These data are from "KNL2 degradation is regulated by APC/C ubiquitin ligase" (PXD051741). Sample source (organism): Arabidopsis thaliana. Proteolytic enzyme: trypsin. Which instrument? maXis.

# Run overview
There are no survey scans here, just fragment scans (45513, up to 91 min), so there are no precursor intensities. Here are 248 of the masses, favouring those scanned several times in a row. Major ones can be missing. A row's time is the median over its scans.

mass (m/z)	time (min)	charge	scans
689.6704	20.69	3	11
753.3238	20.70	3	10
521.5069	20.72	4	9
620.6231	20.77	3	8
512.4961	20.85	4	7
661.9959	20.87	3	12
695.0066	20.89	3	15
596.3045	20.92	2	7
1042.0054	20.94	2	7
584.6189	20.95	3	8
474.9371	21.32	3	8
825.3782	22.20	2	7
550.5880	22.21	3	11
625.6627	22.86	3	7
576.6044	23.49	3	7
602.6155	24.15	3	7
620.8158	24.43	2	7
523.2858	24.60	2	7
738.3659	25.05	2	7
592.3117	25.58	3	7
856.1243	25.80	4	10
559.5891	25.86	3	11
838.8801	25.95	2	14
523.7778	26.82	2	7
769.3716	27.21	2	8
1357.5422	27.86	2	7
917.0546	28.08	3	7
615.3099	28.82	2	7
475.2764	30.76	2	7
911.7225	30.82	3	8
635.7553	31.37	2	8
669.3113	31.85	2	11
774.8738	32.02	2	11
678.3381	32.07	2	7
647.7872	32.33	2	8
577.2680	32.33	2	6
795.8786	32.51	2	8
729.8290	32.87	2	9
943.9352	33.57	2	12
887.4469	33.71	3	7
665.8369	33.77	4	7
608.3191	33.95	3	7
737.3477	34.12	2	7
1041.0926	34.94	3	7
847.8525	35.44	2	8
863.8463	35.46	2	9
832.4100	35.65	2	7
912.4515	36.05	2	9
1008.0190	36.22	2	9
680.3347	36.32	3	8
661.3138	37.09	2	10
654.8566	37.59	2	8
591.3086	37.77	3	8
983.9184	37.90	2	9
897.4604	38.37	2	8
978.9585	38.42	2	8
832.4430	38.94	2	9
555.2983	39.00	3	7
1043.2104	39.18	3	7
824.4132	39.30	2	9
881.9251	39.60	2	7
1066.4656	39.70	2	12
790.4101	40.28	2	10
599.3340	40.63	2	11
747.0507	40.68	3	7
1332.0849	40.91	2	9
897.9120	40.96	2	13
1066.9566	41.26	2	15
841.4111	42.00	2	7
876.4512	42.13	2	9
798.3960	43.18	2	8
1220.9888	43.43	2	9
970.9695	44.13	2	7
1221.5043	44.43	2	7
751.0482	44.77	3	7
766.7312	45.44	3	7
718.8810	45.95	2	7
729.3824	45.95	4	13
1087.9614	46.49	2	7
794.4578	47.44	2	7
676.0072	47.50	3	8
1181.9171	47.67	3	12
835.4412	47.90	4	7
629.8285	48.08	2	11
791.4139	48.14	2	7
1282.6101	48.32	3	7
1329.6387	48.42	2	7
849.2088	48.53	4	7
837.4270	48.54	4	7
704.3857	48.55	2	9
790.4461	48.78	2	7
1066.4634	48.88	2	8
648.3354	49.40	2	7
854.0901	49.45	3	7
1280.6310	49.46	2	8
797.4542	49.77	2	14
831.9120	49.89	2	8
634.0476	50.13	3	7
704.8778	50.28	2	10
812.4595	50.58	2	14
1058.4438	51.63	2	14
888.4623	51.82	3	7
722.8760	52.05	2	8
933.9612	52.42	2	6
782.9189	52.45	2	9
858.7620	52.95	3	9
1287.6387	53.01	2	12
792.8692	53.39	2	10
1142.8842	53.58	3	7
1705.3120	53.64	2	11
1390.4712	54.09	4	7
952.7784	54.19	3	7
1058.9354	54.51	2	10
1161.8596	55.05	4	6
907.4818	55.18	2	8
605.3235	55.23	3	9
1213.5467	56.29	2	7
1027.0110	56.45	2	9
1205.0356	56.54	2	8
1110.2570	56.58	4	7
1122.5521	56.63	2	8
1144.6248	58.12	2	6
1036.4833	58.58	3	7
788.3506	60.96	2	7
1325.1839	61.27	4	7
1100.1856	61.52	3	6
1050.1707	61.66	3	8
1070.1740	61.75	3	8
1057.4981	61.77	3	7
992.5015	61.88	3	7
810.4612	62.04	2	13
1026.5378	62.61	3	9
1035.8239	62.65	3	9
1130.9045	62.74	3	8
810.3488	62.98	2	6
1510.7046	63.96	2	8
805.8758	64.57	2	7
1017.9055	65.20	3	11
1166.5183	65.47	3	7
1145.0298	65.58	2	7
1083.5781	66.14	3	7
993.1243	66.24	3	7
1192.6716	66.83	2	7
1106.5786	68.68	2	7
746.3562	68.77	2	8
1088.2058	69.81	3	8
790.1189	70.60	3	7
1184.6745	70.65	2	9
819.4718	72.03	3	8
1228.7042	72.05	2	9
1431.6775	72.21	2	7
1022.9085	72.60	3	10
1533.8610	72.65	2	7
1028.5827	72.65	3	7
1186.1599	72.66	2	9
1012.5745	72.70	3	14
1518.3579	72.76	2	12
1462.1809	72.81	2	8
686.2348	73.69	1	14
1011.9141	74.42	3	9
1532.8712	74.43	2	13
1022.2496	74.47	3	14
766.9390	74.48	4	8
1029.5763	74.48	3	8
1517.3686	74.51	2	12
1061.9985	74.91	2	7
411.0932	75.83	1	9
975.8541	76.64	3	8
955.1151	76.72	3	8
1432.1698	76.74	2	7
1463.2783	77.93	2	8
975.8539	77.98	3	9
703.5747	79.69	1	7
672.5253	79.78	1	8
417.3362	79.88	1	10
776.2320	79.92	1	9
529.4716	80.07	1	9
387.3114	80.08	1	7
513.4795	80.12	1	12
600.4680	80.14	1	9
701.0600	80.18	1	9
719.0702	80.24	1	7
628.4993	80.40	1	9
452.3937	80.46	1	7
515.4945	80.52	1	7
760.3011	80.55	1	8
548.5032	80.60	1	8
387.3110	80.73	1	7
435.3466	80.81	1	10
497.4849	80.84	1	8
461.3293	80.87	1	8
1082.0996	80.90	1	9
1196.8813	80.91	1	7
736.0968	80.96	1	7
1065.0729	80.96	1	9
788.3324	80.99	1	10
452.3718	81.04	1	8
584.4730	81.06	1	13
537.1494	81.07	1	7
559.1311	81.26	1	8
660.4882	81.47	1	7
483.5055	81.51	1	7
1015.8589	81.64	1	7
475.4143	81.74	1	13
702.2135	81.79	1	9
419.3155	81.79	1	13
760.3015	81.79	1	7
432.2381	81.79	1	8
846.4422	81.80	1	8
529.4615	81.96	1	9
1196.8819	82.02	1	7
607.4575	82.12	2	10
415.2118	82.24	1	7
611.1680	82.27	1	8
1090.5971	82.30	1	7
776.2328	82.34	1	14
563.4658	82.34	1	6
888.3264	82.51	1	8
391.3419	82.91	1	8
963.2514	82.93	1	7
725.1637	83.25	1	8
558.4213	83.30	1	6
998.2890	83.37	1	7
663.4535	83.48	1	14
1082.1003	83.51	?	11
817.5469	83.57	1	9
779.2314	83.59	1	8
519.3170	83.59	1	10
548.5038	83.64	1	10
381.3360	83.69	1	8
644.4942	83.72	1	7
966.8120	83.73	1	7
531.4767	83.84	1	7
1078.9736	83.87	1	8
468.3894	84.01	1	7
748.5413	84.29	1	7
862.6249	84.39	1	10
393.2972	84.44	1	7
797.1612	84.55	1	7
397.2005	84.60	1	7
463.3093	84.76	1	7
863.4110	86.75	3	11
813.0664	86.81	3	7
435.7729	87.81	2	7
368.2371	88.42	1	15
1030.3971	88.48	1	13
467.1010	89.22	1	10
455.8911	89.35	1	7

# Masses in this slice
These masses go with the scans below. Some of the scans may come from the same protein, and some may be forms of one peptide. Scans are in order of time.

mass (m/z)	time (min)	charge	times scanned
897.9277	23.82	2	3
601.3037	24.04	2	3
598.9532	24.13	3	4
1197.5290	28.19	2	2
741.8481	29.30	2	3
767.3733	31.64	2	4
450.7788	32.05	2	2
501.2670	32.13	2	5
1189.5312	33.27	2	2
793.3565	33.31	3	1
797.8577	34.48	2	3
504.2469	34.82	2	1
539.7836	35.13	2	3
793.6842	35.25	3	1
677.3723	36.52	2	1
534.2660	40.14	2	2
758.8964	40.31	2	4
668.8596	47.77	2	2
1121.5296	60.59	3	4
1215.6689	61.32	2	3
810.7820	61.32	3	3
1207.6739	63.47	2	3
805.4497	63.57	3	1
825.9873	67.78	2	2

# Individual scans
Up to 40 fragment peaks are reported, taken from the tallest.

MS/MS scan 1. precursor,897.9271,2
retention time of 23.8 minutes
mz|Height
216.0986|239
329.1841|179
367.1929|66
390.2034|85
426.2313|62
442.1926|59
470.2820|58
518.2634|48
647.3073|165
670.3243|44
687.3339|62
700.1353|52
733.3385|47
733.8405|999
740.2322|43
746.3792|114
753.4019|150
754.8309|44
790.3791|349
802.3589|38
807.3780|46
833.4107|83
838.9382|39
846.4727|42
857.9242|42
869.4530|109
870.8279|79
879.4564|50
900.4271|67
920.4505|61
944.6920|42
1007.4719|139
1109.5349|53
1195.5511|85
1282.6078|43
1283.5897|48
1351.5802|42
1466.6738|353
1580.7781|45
Peak assignments: y3 390.2034 | y4 518.2634 | y5 647.3073 | y6 746.3792 | y7 833.4107 | y8 920.4505 | y9 1007.4719 | y11 1195.5511 | y12 1282.6078 | y14 1466.6738 | y14^2 733.8405 | y15^2 790.3791 | b2 216.0986 | b3 329.1841 | b4 426.2313 | b7 687.3339
Peptide call: SQLPSSSTSSSVEQQSR - 0.99
Source protein: hypothetical protein (AT9943_LOCUS3398, A0A7G2DWB9)

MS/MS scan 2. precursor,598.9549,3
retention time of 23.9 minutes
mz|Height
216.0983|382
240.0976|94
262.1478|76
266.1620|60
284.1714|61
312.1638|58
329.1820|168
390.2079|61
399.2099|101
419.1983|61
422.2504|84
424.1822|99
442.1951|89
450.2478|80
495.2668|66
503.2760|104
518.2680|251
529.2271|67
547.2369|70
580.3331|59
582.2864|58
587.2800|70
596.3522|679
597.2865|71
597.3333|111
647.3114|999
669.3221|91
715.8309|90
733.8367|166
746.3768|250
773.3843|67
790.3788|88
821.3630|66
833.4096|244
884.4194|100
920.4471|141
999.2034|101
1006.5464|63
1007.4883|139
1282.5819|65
Same neutral mass as scan 1, in a different charge state and at about the same time. The peaks in common include scan 1's y4, y5, y6, y7, y8, y12, y14^2 and y15^2.
Peak assignments: y2 262.1478 | y3 390.2079 | y4 518.2680 | y5 647.3114 | y6 746.3768 | y7 833.4096 | y8 920.4471 | y12 1282.5819 | y14^2 733.8367 | y15^2 790.3788 | b2 216.0983 | b3 329.1820 | b6-H2O 582.2864 | b7-H2O 669.3221 | int. PSSSTS 547.2369
Peptide call: SQLPSSSTSSSVEQQSR - 0.99
Source protein: hypothetical protein (AT9943_LOCUS3398, A0A7G2DWB9)

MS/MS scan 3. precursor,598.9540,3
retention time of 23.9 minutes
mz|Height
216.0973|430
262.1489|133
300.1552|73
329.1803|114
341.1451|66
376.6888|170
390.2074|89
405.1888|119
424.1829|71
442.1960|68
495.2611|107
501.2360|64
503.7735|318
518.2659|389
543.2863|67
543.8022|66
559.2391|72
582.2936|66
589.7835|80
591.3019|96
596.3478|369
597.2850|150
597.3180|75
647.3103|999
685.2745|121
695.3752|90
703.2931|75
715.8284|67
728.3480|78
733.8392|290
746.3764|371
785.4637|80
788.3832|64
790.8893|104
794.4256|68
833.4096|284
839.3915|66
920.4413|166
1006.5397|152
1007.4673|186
Same neutral mass as scan 1, in a different charge state and at about the same time. Recurring here: that scan's y3, y4, y5, y6, y7, y8, y9 and y14^2.
Peak assignments: y2 262.1489 | y3 390.2074 | y4 518.2659 | y5 647.3103 | y6 746.3764 | y7 833.4096 | y8 920.4413 | y9 1007.4673 | y14^2 733.8392 | b2 216.0973 | b3 329.1803 | b8 788.3832 | y4-NH3 501.2360 | b5-H2O 495.2611 | b6-H2O 582.2936
Peptide call: SQLPSSSTSSSVEQQSR - 0.99
Source protein: hypothetical protein (AT9943_LOCUS3398, A0A7G2DWB9)

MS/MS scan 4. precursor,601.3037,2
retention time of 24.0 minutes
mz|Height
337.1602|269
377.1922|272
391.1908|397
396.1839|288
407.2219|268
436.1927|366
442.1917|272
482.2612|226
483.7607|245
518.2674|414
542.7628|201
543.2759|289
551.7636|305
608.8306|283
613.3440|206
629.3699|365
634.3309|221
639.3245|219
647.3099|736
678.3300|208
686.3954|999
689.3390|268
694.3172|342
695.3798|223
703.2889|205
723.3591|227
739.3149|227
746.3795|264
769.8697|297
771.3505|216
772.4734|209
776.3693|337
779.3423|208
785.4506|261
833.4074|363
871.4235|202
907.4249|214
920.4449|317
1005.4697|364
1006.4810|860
Peak assignments: y6 689.3390 | y7 776.3693 | y10 1005.4697 | y11^2 551.7636 | y11-H2O^2 542.7628
Peptide call: VPAGTSPSGLC(cam)R - 0.75
Source protein: hypothetical protein (AT9943_LOCUS3398, A0A7G2DWB9), if the peptide is right

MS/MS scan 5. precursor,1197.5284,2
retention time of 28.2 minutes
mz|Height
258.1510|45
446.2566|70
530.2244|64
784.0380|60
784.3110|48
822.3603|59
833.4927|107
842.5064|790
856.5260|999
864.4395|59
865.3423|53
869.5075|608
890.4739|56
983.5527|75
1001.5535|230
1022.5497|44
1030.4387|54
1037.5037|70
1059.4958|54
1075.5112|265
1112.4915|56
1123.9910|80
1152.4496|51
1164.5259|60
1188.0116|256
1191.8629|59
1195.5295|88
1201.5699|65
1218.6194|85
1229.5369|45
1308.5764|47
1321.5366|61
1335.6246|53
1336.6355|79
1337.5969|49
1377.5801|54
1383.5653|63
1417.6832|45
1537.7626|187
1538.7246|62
Peak assignments: y4 446.2566 | y7 822.3603 | b5 530.2244 | b10 1030.4387 | b8-NH3 784.3110
Peptide call: TAENNGDVTQNSNQVM(ox)NDIGEK - 0.60
Source protein: hypothetical protein (AT9943_LOCUS3398, A0A7G2DWB9), if the peptide is right

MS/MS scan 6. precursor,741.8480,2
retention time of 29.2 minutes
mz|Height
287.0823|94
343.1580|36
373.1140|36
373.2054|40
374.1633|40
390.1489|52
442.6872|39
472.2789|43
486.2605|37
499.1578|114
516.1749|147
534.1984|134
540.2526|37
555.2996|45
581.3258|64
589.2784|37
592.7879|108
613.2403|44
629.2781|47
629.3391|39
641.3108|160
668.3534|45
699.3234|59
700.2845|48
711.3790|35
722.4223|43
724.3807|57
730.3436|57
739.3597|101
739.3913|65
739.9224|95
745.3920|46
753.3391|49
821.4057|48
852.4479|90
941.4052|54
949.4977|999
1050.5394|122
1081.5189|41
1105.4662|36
Peak assignments: y5 581.3258 | y6 668.3534 | y8 852.4479 | y9 949.4977 | y10 1050.5394 | b5 534.1984 | b3-H2O 287.0823 | b6-H2O 613.2403
Peptide call: GSC(cam)QTPPSSSSLFK - 0.90
Source protein: hypothetical protein (AT9943_LOCUS3398, A0A7G2DWB9)

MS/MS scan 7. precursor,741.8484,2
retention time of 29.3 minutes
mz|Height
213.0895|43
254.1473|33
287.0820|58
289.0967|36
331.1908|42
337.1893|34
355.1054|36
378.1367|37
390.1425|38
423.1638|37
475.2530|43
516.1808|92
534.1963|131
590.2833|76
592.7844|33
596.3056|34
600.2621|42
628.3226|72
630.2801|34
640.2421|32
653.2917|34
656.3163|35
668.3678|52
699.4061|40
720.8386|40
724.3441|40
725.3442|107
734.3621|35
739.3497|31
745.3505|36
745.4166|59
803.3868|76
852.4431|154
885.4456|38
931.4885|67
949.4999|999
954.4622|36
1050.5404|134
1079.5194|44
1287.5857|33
Same precursor as scan 6 and at about the same time. Shared peaks include scan 6's b5, y6, y8, y9 and y10.
Peak assignments: y6 668.3678 | y8 852.4431 | y9 949.4999 | y9^2 475.2530 | y10 1050.5404 | b5 534.1963 | y9-H2O 931.4885 | b3-H2O 287.0820 | b5-H2O 516.1808 | int. C(cam)Q 289.0967 | int. C(cam)QT 390.1425
Peptide call: GSC(cam)QTPPSSSSLFK - 0.90
Source protein: hypothetical protein (AT9943_LOCUS3398, A0A7G2DWB9)

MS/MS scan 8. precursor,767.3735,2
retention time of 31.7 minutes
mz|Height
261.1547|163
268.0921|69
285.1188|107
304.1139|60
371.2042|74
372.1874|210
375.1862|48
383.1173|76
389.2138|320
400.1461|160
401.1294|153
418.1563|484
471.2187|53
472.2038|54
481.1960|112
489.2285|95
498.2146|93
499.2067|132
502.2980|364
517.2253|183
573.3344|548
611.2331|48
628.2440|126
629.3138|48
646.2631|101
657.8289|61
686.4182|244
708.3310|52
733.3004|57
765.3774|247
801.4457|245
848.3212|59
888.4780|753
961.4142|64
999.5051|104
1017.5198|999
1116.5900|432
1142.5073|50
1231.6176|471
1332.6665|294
Peak assignments: y2 261.1547 | y3 389.2138 | y4 502.2980 | y5 573.3344 | y6 686.4182 | y7 801.4457 | y8 888.4780 | y9 1017.5198 | y10 1116.5900 | y11 1231.6176 | y12 1332.6665 | b4 418.1563 | b5 517.2253 | b6 646.2631 | b7 733.3004 | b8 848.3212 | b9 961.4142 | y3-H2O 371.2042 | y3-NH3 372.1874 | y9-H2O 999.5051 | y12-H2O^2 657.8289 | b3-H2O 285.1188 | b4-H2O 400.1461 | b4-NH3 401.1294 | a5 489.2285 | int. STD 304.1139
Peptide call: NSTDVESDIALQNK - 0.99
Source protein: hypothetical protein (AT9943_LOCUS3398, A0A7G2DWB9)

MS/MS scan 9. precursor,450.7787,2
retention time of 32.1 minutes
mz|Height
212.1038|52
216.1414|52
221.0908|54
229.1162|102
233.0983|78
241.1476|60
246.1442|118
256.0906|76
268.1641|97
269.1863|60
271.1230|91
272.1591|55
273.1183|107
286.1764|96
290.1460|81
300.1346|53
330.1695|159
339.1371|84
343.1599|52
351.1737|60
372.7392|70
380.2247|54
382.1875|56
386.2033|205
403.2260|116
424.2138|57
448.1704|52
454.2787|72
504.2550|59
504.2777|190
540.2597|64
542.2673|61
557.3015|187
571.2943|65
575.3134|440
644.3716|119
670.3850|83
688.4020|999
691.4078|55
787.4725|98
Peak assignments: y2 290.1460 | y3 403.2260 | y4 504.2777 | y5 575.3134 | y6 688.4020 | y7 787.4725 | y2-NH3 273.1183 | y3-NH3 386.2033 | y5-H2O 557.3015 | y6-H2O 670.3850 | int. ID 229.1162 | int. LAT-H2O 268.1641 | int. LAT 286.1764
Peptide call: IVLATIDR - 0.99
Source protein: hypothetical protein (AT9943_LOCUS3398, A0A7G2DWB9)

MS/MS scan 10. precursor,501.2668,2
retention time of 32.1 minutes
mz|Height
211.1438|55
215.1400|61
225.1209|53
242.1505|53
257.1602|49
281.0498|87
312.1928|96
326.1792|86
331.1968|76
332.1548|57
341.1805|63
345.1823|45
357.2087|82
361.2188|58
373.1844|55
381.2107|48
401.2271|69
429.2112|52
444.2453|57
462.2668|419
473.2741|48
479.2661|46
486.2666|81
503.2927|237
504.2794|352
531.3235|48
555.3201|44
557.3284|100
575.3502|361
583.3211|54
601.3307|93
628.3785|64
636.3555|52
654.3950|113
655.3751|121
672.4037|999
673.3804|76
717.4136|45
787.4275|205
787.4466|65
Peak assignments: y3 361.2188 | y4 462.2668 | y5 575.3502 | y6 672.4037 | y7 787.4275 | y2-NH3 257.1602 | y6-H2O 654.3950 | y6-NH3 655.3751 | int. PL 211.1438 | int. LT 215.1400 | int. PLT 312.1928
Peptide call: VDDPLTSVR - 0.99
Source protein: hypothetical protein (AT9943_LOCUS3398, A0A7G2DWB9)

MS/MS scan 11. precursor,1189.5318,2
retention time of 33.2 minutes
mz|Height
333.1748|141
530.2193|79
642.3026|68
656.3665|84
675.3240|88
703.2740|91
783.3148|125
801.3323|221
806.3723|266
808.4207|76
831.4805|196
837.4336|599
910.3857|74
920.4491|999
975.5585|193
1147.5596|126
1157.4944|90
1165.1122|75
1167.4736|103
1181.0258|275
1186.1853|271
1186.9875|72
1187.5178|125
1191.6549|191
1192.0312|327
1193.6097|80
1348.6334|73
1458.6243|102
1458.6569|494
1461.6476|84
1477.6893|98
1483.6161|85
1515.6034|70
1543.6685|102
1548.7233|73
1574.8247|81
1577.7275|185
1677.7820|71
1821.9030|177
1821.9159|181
Peak assignments: y3 333.1748 | y6 675.3240 | y7 806.3723 | y10 1147.5596 | y12 1348.6334 | y14 1577.7275 | b5 530.2193 | b8 801.3323 | y13-H2O 1458.6569 | b8-H2O 783.3148 | precursor-NH3^2 1181.0258
Peptide call: TAENNGDVTQNSNQVMNDIGEK - 0.90
Source protein: hypothetical protein (AT9943_LOCUS3398, A0A7G2DWB9)

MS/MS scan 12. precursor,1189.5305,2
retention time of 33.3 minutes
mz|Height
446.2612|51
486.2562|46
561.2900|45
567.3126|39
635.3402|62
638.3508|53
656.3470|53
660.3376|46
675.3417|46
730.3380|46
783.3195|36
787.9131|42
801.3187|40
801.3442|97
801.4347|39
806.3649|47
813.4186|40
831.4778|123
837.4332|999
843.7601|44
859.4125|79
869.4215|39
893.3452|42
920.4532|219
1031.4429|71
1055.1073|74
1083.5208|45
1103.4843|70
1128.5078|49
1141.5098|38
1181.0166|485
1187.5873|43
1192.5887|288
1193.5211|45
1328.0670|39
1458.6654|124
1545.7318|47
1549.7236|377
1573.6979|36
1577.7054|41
Same precursor as scan 11 and at about the same time. Recurring here: that scan's b8, y7 and y14.
Peak assignments: y4 446.2612 | y5 561.2900 | y6 675.3417 | y7 806.3649 | y14 1577.7054 | y20^2 1103.4843 | b8 801.3442 | y13-H2O 1458.6654 | y13-NH3^2 730.3380 | b8-H2O 783.3195 | precursor-NH3^2 1181.0166
Peptide call: TAENNGDVTQNSNQVMNDIGEK - 0.90
Source protein: hypothetical protein (AT9943_LOCUS3398, A0A7G2DWB9)

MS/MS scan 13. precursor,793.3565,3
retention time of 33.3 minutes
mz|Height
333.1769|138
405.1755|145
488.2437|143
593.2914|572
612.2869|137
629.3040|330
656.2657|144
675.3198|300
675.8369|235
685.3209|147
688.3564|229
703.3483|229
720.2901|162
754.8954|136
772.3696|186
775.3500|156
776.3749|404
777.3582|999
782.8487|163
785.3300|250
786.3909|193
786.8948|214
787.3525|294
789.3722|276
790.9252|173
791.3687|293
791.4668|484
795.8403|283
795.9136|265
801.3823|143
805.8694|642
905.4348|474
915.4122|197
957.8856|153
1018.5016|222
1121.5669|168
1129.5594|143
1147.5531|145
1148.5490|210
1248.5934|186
The same neutral mass as scan 11, in a different charge state and at about the same time. The peaks in common include scan 11's y3, y6 and y10.
Peak assignments: y3 333.1769 | y6 675.3198 | y8 905.4348 | y10 1147.5531 | y14^2 789.3722 | precursor-H2O^3 787.3525
Peptide call: TAENNGDVTQNSNQVMNDIGEK - 0.60
Source protein: hypothetical protein (AT9943_LOCUS3398, A0A7G2DWB9), if the peptide is right

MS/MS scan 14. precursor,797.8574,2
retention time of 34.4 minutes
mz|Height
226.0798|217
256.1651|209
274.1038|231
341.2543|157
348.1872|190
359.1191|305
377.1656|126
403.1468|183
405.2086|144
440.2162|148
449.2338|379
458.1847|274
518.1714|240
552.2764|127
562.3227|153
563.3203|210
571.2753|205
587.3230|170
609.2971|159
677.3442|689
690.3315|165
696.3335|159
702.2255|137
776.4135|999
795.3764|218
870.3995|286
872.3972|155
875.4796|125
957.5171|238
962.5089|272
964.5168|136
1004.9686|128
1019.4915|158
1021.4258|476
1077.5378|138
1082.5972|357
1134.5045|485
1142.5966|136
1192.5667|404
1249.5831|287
Peak assignments: y3 348.1872 | y4 449.2338 | y5 562.3227 | y6 677.3442 | y7 776.4135 | y8 875.4796 | y9 962.5089 | y10 1077.5378 | y11 1192.5667 | b3 274.1038 | b4 403.1468 | b5 518.1714 | b7-H2O 702.2255
Peptide call: TGDEDDSVVDLTSNK - 0.99
Source protein: Selenoprotein O (AXX17_At5g12450, A0A178U9F5)
Probable co-eluting peptide: LAAIPVSSSVQTNQQSSSGFNSGK, charge 3, m/z 798.73; its peaks: b3 256.1651 | y4 405.2086 | y5 552.2764 | y6 609.2971 | y7 696.3335

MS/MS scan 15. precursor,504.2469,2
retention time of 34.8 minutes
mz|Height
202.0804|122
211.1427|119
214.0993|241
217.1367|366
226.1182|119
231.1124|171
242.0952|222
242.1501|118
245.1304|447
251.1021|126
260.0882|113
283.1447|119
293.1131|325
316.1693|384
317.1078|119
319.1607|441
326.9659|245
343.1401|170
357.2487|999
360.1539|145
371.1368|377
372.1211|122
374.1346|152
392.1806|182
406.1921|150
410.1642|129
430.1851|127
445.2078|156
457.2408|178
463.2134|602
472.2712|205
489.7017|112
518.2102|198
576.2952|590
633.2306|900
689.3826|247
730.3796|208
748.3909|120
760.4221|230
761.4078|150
Peak assignments: y3 357.2487 | y4 472.2712 | y6 748.3909 | y6-H2O 730.3796 | b2-H2O 242.0952 | b3-H2O 371.1368 | b3-NH3 372.1211 | b4-H2O 518.2102 | b5-H2O 633.2306 | int. FDP 360.1539
Peptide call: QMEFDPIK - 0.90
Source protein: hypothetical protein (AT9943_LOCUS3398, A0A7G2DWB9)
Probable co-eluting peptide: IMALLGSGDK, charge 2, m/z 502.78; its peaks: b2 245.1304 | b3 316.1693 | y3 319.1607 | y4 406.1921 | y5 463.2134 | y6 576.2952 | y7 689.3826 | y8 760.4221

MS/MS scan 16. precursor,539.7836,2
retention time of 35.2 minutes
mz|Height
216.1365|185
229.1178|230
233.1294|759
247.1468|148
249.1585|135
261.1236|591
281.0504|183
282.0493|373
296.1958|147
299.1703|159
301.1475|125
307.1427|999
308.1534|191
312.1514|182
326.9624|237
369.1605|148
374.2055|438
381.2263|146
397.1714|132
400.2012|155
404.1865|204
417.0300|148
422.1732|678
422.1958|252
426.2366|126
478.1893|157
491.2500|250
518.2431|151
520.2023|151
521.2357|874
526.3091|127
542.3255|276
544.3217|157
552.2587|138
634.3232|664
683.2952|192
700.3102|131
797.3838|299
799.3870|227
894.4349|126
Peak assignments: y2 307.1427 | y3 422.1732 | y4 521.2357 | y4^2 261.1236 | y5 634.3232 | y6 797.3838 | y7 894.4349 | int. LPY 374.2055 | int. YIVD 491.2500
Peptide call: ALPYIVDC(cam)K - 0.99
Source protein: hypothetical protein (AT9943_LOCUS3398, A0A7G2DWB9)

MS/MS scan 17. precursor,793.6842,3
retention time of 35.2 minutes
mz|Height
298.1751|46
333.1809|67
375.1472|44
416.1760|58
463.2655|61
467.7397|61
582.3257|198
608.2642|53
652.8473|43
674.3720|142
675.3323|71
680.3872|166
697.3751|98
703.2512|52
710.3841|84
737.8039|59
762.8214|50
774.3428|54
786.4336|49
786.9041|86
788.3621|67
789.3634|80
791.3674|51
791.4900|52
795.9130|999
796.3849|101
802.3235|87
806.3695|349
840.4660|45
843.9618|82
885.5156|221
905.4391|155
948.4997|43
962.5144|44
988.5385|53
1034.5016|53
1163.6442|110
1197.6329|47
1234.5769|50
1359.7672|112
Relative to scan 11, this peptide measures about 0.98 Da heavier. Shared peaks include that scan's y3, y6 and y7. Shifted by that mass: scan 11's b8 to 802.3235.
Peak assignments: y3 333.1809 | y6 675.3323 | y7 806.3695 | y8 905.4391 | y11 1234.5769 | y14^2 789.3634 | b4 416.1760 | b7 703.2512 | b8 802.3235 | y7-H2O 788.3621
Peptide call: TAENN(deam)GDVTQNSNQVMNDIGEK - 0.80
Source protein: hypothetical protein (AT9943_LOCUS3398, A0A7G2DWB9), if the peptide is right

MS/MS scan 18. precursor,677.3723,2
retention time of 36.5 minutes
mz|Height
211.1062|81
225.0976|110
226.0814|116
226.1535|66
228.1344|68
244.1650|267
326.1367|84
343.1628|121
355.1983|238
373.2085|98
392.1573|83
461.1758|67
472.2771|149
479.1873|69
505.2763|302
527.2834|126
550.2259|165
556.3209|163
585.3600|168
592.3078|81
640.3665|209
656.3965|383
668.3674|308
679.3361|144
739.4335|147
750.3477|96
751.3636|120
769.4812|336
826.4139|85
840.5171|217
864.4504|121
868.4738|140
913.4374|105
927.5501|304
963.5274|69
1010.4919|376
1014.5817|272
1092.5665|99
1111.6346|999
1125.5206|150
Peak assignments: y2 244.1650 | y3 373.2085 | y4 472.2771 | y5 585.3600 | y6 656.3965 | y7 769.4812 | y8 840.5171 | y9 927.5501 | y10 1014.5817 | y11 1111.6346 | y11^2 556.3209 | y2-H2O 226.1535 | y3-H2O 355.1983 | b2-H2O 225.0976 | b2-NH3 226.0814 | b9-H2O 864.4504 | b10-H2O 963.5274 | b11-H2O 1092.5665 | precursor-H2O^2 668.3674 | int. PSSALA 527.2834
Peptide call: QNPSSALALVEPK - 0.99
Source protein: hypothetical protein (AT9943_LOCUS3398, A0A7G2DWB9)
Probable co-eluting peptide: NLDPSFSSPNFK, charge 2, m/z 676.83; its peaks: b2 228.1344 | b3 343.1628 | y4 505.2763 | y5 592.3078 | y6 679.3361 | y7 826.4139 | y8 913.4374 | y9 1010.4919 | y10 1125.5206

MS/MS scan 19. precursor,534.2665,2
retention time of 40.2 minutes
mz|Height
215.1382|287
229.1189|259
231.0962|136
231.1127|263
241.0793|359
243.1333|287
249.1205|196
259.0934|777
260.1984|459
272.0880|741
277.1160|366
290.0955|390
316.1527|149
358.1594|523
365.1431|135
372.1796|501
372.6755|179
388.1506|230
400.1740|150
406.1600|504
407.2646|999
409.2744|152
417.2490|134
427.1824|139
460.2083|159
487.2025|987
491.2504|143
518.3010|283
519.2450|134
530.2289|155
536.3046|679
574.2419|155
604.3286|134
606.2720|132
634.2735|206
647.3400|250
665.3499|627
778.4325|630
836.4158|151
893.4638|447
Peak assignments: y2 260.1984 | y3 407.2646 | y4 536.3046 | y5 665.3499 | y6 778.4325 | y7 893.4638 | b3 290.0955 | y4-H2O 518.3010 | y5-H2O 647.3400 | b3-H2O 272.0880 | int. LE-CO 215.1382 | int. DL 229.1189 | int. EE-CO 231.0962 | int. EE-H2O 241.0793 | int. LE 243.1333 | int. EF-CO 249.1205 | int. EE 259.0934 | int. EF 277.1160 | int. DLE 358.1594 | int. EEF-H2O 388.1506 | int. EEF 406.1600 | int. DLEE 487.2025 | int. LEEF 519.2450
Peptide call: SSDLEEFLK - 0.99
Source protein: hypothetical protein (AT9943_LOCUS3398, A0A7G2DWB9)

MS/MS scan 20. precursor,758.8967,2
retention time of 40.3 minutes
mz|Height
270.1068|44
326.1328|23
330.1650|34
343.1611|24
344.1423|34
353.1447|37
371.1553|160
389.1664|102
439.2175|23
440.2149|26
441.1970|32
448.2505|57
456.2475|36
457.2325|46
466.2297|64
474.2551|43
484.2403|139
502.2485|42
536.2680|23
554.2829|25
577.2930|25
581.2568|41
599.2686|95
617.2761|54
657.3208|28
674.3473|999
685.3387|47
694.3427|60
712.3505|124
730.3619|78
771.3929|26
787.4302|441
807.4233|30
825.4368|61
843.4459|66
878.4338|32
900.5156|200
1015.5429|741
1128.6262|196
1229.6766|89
Peak assignments: y4 448.2505 | y5 577.2930 | y6 674.3473 | y7 787.4302 | y8 900.5156 | y9 1015.5429 | y10 1128.6262 | y11 1229.6766 | b4 389.1664 | b5 502.2485 | b6 617.2761 | b7 730.3619 | b8 843.4459 | y6-NH3 657.3208 | b3-H2O 270.1068 | b4-H2O 371.1553 | b5-H2O 484.2403 | b6-H2O 599.2686 | b7-H2O 712.3505 | b8-H2O 825.4368 | a5 474.2551 | int. TID 330.1650
Peptide call: GTETIDLLPETATR - 0.99
Source protein: hypothetical protein (AT9943_LOCUS3398, A0A7G2DWB9)

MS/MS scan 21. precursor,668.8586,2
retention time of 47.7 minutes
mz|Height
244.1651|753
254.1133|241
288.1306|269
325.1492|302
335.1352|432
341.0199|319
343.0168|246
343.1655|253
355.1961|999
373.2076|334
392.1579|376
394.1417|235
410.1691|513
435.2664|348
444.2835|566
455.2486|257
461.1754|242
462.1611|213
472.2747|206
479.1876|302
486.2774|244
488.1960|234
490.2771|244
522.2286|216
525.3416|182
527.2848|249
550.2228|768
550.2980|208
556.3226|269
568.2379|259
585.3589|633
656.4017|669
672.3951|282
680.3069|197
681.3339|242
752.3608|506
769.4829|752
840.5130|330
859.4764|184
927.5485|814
Relative to scan 18, this peptide measures about 17.03 Da lighter. Shared peaks include scan 18's y3, y4, y5, y6, y7, y8, y9 and y11^2.
Peak assignments: y2 244.1651 | y3 373.2076 | y4 472.2747 | y5 585.3589 | y6 656.4017 | y7 769.4829 | y8 840.5130 | y9 927.5485 | y11^2 556.3226 | b4 410.1691 | b6 568.2379 | b8 752.3608 | y3-H2O 355.1961 | y4-NH3 455.2486 | b4-H2O 392.1579 | b5-H2O 479.1876 | b6-H2O 550.2228 | int. PSSALA 527.2848
Peptide call: (pyro)-QNPSSALALVEPK - 0.99
Source protein: hypothetical protein (AT9943_LOCUS3398, A0A7G2DWB9)

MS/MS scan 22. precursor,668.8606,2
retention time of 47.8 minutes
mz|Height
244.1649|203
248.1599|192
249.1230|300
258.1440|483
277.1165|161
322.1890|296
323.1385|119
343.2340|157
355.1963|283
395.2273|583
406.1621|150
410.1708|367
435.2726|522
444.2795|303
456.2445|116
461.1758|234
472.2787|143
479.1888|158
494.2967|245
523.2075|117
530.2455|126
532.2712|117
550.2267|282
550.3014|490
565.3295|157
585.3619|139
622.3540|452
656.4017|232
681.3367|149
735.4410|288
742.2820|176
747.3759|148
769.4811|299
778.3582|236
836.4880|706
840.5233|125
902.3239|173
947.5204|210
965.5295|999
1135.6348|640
The same precursor as scan 21 and at about the same time. The peaks in common include scan 21's b4, y2, y4, y5, y6, y7 and y8.
Peak assignments: y2 244.1649 | y4 472.2787 | y5 585.3619 | y6 656.4017 | y7 769.4811 | y8 840.5233 | b3 323.1385 | b4 410.1708 | y3-H2O 355.1963 | b5-H2O 479.1888 | b6-H2O 550.2267 | int. PSSAL 456.2445
Peptide call: (pyro)-QNPSSALALVEPK - 0.99
Source protein: hypothetical protein (AT9943_LOCUS3398, A0A7G2DWB9)

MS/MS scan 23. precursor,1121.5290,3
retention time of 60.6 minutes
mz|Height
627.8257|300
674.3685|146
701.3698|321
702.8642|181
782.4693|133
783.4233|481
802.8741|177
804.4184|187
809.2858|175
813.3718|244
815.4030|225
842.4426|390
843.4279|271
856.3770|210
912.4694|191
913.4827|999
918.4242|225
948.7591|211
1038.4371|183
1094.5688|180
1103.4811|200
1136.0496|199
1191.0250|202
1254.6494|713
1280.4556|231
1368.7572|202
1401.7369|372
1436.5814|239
Peak assignments: y7 842.4426 | y8 913.4827 | y11 1254.6494 | y11^2 627.8257 | y12 1401.7369 | y12^2 701.3698 | b6 783.4233 | b7 912.4694
Peptide call: LLC(cam)PWIENSC(cam)EETLSEFPLMAPQDLVDR - 0.60
Source protein: hypothetical protein (AT9943_LOCUS3398, A0A7G2DWB9), if the peptide is right

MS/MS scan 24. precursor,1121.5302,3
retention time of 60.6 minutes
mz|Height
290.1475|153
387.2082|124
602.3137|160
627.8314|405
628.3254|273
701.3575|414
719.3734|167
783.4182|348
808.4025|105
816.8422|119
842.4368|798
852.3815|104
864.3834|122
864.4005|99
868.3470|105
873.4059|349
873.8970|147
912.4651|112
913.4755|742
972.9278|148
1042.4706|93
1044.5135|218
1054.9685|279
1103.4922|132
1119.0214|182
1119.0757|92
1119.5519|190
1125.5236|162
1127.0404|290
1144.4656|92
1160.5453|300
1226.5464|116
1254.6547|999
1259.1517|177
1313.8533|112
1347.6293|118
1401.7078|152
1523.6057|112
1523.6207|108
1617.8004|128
Peak assignments: y2 290.1475 | y7 842.4368 | y8 913.4755 | y9 1044.5135 | y11 1254.6547 | y11^2 627.8314 | y12 1401.7078 | y12^2 701.3575 | y14 1617.8004 | y19^2 1125.5236 | b3 387.2082 | b6 783.4182 | b7 912.4651 | y20-NH3^2 1160.5453
Peptide call: LLC(cam)PWIENSC(cam)EETLSEFPLMAPQDLVDR - 0.90
Source protein: hypothetical protein (AT9943_LOCUS3398, A0A7G2DWB9)

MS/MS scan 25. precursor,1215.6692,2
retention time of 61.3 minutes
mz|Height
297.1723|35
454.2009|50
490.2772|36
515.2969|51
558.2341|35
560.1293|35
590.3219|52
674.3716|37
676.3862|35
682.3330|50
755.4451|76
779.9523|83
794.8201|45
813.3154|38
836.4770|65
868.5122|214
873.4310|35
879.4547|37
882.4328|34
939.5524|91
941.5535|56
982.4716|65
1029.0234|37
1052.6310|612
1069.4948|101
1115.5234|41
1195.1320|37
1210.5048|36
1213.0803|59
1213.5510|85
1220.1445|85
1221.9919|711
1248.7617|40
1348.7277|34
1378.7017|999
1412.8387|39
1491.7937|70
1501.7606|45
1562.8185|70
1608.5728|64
Peak assignments: y8 982.4716 | y9 1069.4948 | y12 1378.7017 | y13 1491.7937 | y14 1562.8185 | b8 868.5122 | b9 939.5524 | b10 1052.6310 | b12 1248.7617
Peptide call: SEALLQLLALPVISPSAIEYM(ox)R - 0.90
Source protein: hypothetical protein (AT9943_LOCUS3398, A0A7G2DWB9)

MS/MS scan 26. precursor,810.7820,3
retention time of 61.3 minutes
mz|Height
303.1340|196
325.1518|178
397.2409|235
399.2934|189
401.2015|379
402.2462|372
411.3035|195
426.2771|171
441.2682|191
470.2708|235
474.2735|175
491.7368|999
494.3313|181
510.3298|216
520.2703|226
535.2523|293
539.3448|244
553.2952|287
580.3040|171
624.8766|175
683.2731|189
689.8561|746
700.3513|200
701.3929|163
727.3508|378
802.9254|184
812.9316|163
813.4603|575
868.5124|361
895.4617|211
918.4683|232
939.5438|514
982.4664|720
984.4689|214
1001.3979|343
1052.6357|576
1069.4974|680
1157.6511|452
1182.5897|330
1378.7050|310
Same neutral mass as scan 25, at another charge and at about the same time. Shared peaks include scan 25's b8, b9, b10, y8, y9 and y12.
Peak assignments: y5 727.3508 | y8 982.4664 | y8^2 491.7368 | y9 1069.4974 | y9^2 535.2523 | y10 1182.5897 | y12 1378.7050 | y12^2 689.8561 | b4 401.2015 | b8 868.5124 | b9 939.5438 | b10 1052.6357 | y8-CH4SO 918.4683
Peptide call: SEALLQLLALPVISPSAIEYM(ox)R - 0.90
Source protein: hypothetical protein (AT9943_LOCUS3398, A0A7G2DWB9)

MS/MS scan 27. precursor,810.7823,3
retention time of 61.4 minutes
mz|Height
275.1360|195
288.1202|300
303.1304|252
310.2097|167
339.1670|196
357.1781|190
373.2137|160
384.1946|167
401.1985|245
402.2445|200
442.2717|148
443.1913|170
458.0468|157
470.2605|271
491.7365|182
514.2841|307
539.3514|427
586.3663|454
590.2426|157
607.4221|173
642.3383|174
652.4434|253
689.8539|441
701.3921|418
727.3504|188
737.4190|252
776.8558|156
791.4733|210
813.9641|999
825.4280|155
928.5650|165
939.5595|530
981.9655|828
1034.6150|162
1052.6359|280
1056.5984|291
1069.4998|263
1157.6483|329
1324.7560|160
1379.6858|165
Same precursor as scan 26 and at about the same time. Shared peaks include scan 26's b4, b9, b10, y5, y8^2, y9 and y12^2.
Peak assignments: y5 727.3504 | y8^2 491.7365 | y9 1069.4998 | y12^2 689.8539 | b3 288.1202 | b4 401.1985 | b5 514.2841 | b6 642.3383 | b9 939.5595 | b10 1052.6359 | b7-H2O 737.4190 | b10-H2O 1034.6150 | int. LPV 310.2097
Peptide call: SEALLQLLALPVISPSAIEYM(ox)R - 0.90
Source protein: hypothetical protein (AT9943_LOCUS3398, A0A7G2DWB9)

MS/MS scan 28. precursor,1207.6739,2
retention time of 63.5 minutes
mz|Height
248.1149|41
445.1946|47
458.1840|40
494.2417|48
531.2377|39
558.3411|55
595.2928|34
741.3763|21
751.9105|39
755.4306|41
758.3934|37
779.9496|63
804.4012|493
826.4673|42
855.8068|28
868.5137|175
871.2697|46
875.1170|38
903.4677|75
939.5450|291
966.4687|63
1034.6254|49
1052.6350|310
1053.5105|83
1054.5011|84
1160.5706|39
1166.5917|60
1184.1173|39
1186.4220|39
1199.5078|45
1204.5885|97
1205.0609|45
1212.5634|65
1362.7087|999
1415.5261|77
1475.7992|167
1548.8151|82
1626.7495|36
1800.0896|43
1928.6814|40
Relative to scan 25, this peptide measures about 15.99 Da lighter. Shared peaks include scan 25's b8, b9 and b10. Shifted by that mass: that scan's y8 to 966.4687, y9 to 1053.5105, y12 to 1362.7087, y13 to 1475.7992.
Peak assignments: y8 966.4687 | y9 1053.5105 | y10 1166.5917 | y12 1362.7087 | y13 1475.7992 | b7 755.4306 | b8 868.5137 | b9 939.5450 | b10 1052.6350 | b10-H2O 1034.6254
Peptide call: SEALLQLLALPVISPSAIEYMR - 0.90
Source protein: hypothetical protein (AT9943_LOCUS3398, A0A7G2DWB9)

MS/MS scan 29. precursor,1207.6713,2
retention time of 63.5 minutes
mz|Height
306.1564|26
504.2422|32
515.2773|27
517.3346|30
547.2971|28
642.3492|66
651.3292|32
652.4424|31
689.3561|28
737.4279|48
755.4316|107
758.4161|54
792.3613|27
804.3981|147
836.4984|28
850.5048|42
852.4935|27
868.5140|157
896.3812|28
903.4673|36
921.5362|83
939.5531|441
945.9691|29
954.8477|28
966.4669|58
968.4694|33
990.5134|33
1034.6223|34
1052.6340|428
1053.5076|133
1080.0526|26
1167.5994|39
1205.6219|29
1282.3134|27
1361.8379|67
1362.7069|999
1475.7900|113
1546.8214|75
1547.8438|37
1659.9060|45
The same precursor as scan 28 and at about the same time. Recurring here: scan 28's b7, b8, b9, b10, y8, y9, y12 and y13.
Peak assignments: y2 306.1564 | y8 966.4669 | y9 1053.5076 | y12 1362.7069 | y13 1475.7900 | y14 1546.8214 | y15 1659.9060 | b6 642.3492 | b7 755.4316 | b8 868.5140 | b9 939.5531 | b10 1052.6340 | b13 1361.8379 | b7-H2O 737.4279 | b8-H2O 850.5048 | b9-H2O 921.5362 | b10-H2O 1034.6223
Peptide call: SEALLQLLALPVISPSAIEYMR - 0.90
Source protein: hypothetical protein (AT9943_LOCUS3398, A0A7G2DWB9)

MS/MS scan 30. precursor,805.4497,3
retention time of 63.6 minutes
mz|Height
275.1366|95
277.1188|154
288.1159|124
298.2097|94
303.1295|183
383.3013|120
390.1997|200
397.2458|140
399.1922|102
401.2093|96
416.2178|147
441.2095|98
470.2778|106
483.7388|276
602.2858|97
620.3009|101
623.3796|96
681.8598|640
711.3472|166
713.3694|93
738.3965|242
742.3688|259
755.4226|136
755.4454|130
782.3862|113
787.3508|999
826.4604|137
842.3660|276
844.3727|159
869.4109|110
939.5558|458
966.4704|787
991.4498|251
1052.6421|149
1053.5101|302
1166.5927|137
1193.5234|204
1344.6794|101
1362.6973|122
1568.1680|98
The same neutral mass as scan 29, in a different charge state and at about the same time. Shared peaks include scan 29's b7, b9, b10, y8, y9 and y12.
Peak assignments: y5 711.3472 | y6 782.3862 | y7 869.4109 | y8 966.4704 | y8^2 483.7388 | y9 1053.5101 | y10 1166.5927 | y12 1362.6973 | y12^2 681.8598 | y13^2 738.3965 | b3 288.1159 | b4 401.2093 | b7 755.4226 | b9 939.5558 | b10 1052.6421 | y12-H2O 1344.6794 | int. ALL 298.2097 | int. PVIS 397.2458
Peptide call: SEALLQLLALPVISPSAIEYMR - 0.99
Source protein: hypothetical protein (AT9943_LOCUS3398, A0A7G2DWB9)

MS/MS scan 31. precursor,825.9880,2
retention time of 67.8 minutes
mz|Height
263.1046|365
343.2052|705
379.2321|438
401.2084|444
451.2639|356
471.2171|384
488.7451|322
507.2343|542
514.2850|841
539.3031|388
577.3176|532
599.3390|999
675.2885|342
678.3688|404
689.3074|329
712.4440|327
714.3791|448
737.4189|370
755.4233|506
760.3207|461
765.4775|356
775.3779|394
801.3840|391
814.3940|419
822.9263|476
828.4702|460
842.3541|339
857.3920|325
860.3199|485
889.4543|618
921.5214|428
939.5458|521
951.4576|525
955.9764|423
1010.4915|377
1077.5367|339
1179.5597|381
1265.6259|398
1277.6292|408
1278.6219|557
Against scan 30, this peptide measures about 763.37 Da lighter. Shared peaks include that scan's b4, b7 and b9. Shifted by that mass: that scan's y12 to 599.3390 (y6 here).
Peak assignments: y6 599.3390 | b4 401.2084 | b5 514.2850 | b7 755.4233 | b9 939.5458 | b7-H2O 737.4189
Peptide call: SEALLQLLALPVISPS - 0.75
Source protein: hypothetical protein (AT9943_LOCUS3398, A0A7G2DWB9), if the peptide is right

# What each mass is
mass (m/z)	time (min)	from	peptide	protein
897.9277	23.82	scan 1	SQLPSSSTSSSVEQQSR	hypothetical protein (A0A7G2DWB9)
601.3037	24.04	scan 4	VPAGTSPSGLC(cam)R (uncertain)	hypothetical protein (A0A7G2DWB9), if the peptide is right
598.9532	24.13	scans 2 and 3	SQLPSSSTSSSVEQQSR	hypothetical protein (A0A7G2DWB9)
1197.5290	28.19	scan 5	TAENNGDVTQNSNQVM(ox)NDIGEK (uncertain)	hypothetical protein (A0A7G2DWB9), if the peptide is right
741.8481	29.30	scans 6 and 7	GSC(cam)QTPPSSSSLFK	hypothetical protein (A0A7G2DWB9)
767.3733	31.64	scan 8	NSTDVESDIALQNK	hypothetical protein (A0A7G2DWB9)
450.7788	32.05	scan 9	IVLATIDR	hypothetical protein (A0A7G2DWB9)
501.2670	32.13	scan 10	VDDPLTSVR	hypothetical protein (A0A7G2DWB9)
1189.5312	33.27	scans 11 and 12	TAENNGDVTQNSNQVMNDIGEK	hypothetical protein (A0A7G2DWB9)
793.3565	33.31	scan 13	TAENNGDVTQNSNQVMNDIGEK (uncertain)	hypothetical protein (A0A7G2DWB9), if the peptide is right
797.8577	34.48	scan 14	TGDEDDSVVDLTSNK	Selenoprotein O (A0A178U9F5)
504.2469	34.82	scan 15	QMEFDPIK	hypothetical protein (A0A7G2DWB9)
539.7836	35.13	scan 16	ALPYIVDC(cam)K	hypothetical protein (A0A7G2DWB9)
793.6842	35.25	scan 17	TAENN(deam)GDVTQNSNQVMNDIGEK (uncertain)	hypothetical protein (A0A7G2DWB9), if the peptide is right
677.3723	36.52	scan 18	QNPSSALALVEPK	hypothetical protein (A0A7G2DWB9)
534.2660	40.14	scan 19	SSDLEEFLK	hypothetical protein (A0A7G2DWB9)
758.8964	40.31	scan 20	GTETIDLLPETATR	hypothetical protein (A0A7G2DWB9)
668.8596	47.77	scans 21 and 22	(pyro)-QNPSSALALVEPK	hypothetical protein (A0A7G2DWB9)
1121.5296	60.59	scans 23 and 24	LLC(cam)PWIENSC(cam)EETLSEFPLMAPQDLVDR	hypothetical protein (A0A7G2DWB9)
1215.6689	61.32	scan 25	SEALLQLLALPVISPSAIEYM(ox)R	hypothetical protein (A0A7G2DWB9)
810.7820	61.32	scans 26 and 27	SEALLQLLALPVISPSAIEYM(ox)R	hypothetical protein (A0A7G2DWB9)
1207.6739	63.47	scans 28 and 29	SEALLQLLALPVISPSAIEYMR	hypothetical protein (A0A7G2DWB9)
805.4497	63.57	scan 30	SEALLQLLALPVISPSAIEYMR	hypothetical protein (A0A7G2DWB9)
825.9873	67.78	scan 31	SEALLQLLALPVISPS (uncertain)	hypothetical protein (A0A7G2DWB9), if the peptide is right

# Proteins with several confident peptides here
- Scans 1, 2, 3, 6, 7, 8, 9, 10, 11, 12, 15, 16, 18, 19, 20, 21, 22, 24, 25, 26, 27, 28, 29 and 30: 13 peptides of hypothetical protein (AT9943_LOCUS3398, A0A7G2DWB9). These scans cover residues 22-38, 43-63, 163-190, 195-225, 273-281, 290-303, 444-465, 471-484, 515-522 and 553-575 of its 792 residues. Scans 4, 5, 13, 17, 23 and 31 may belong here too.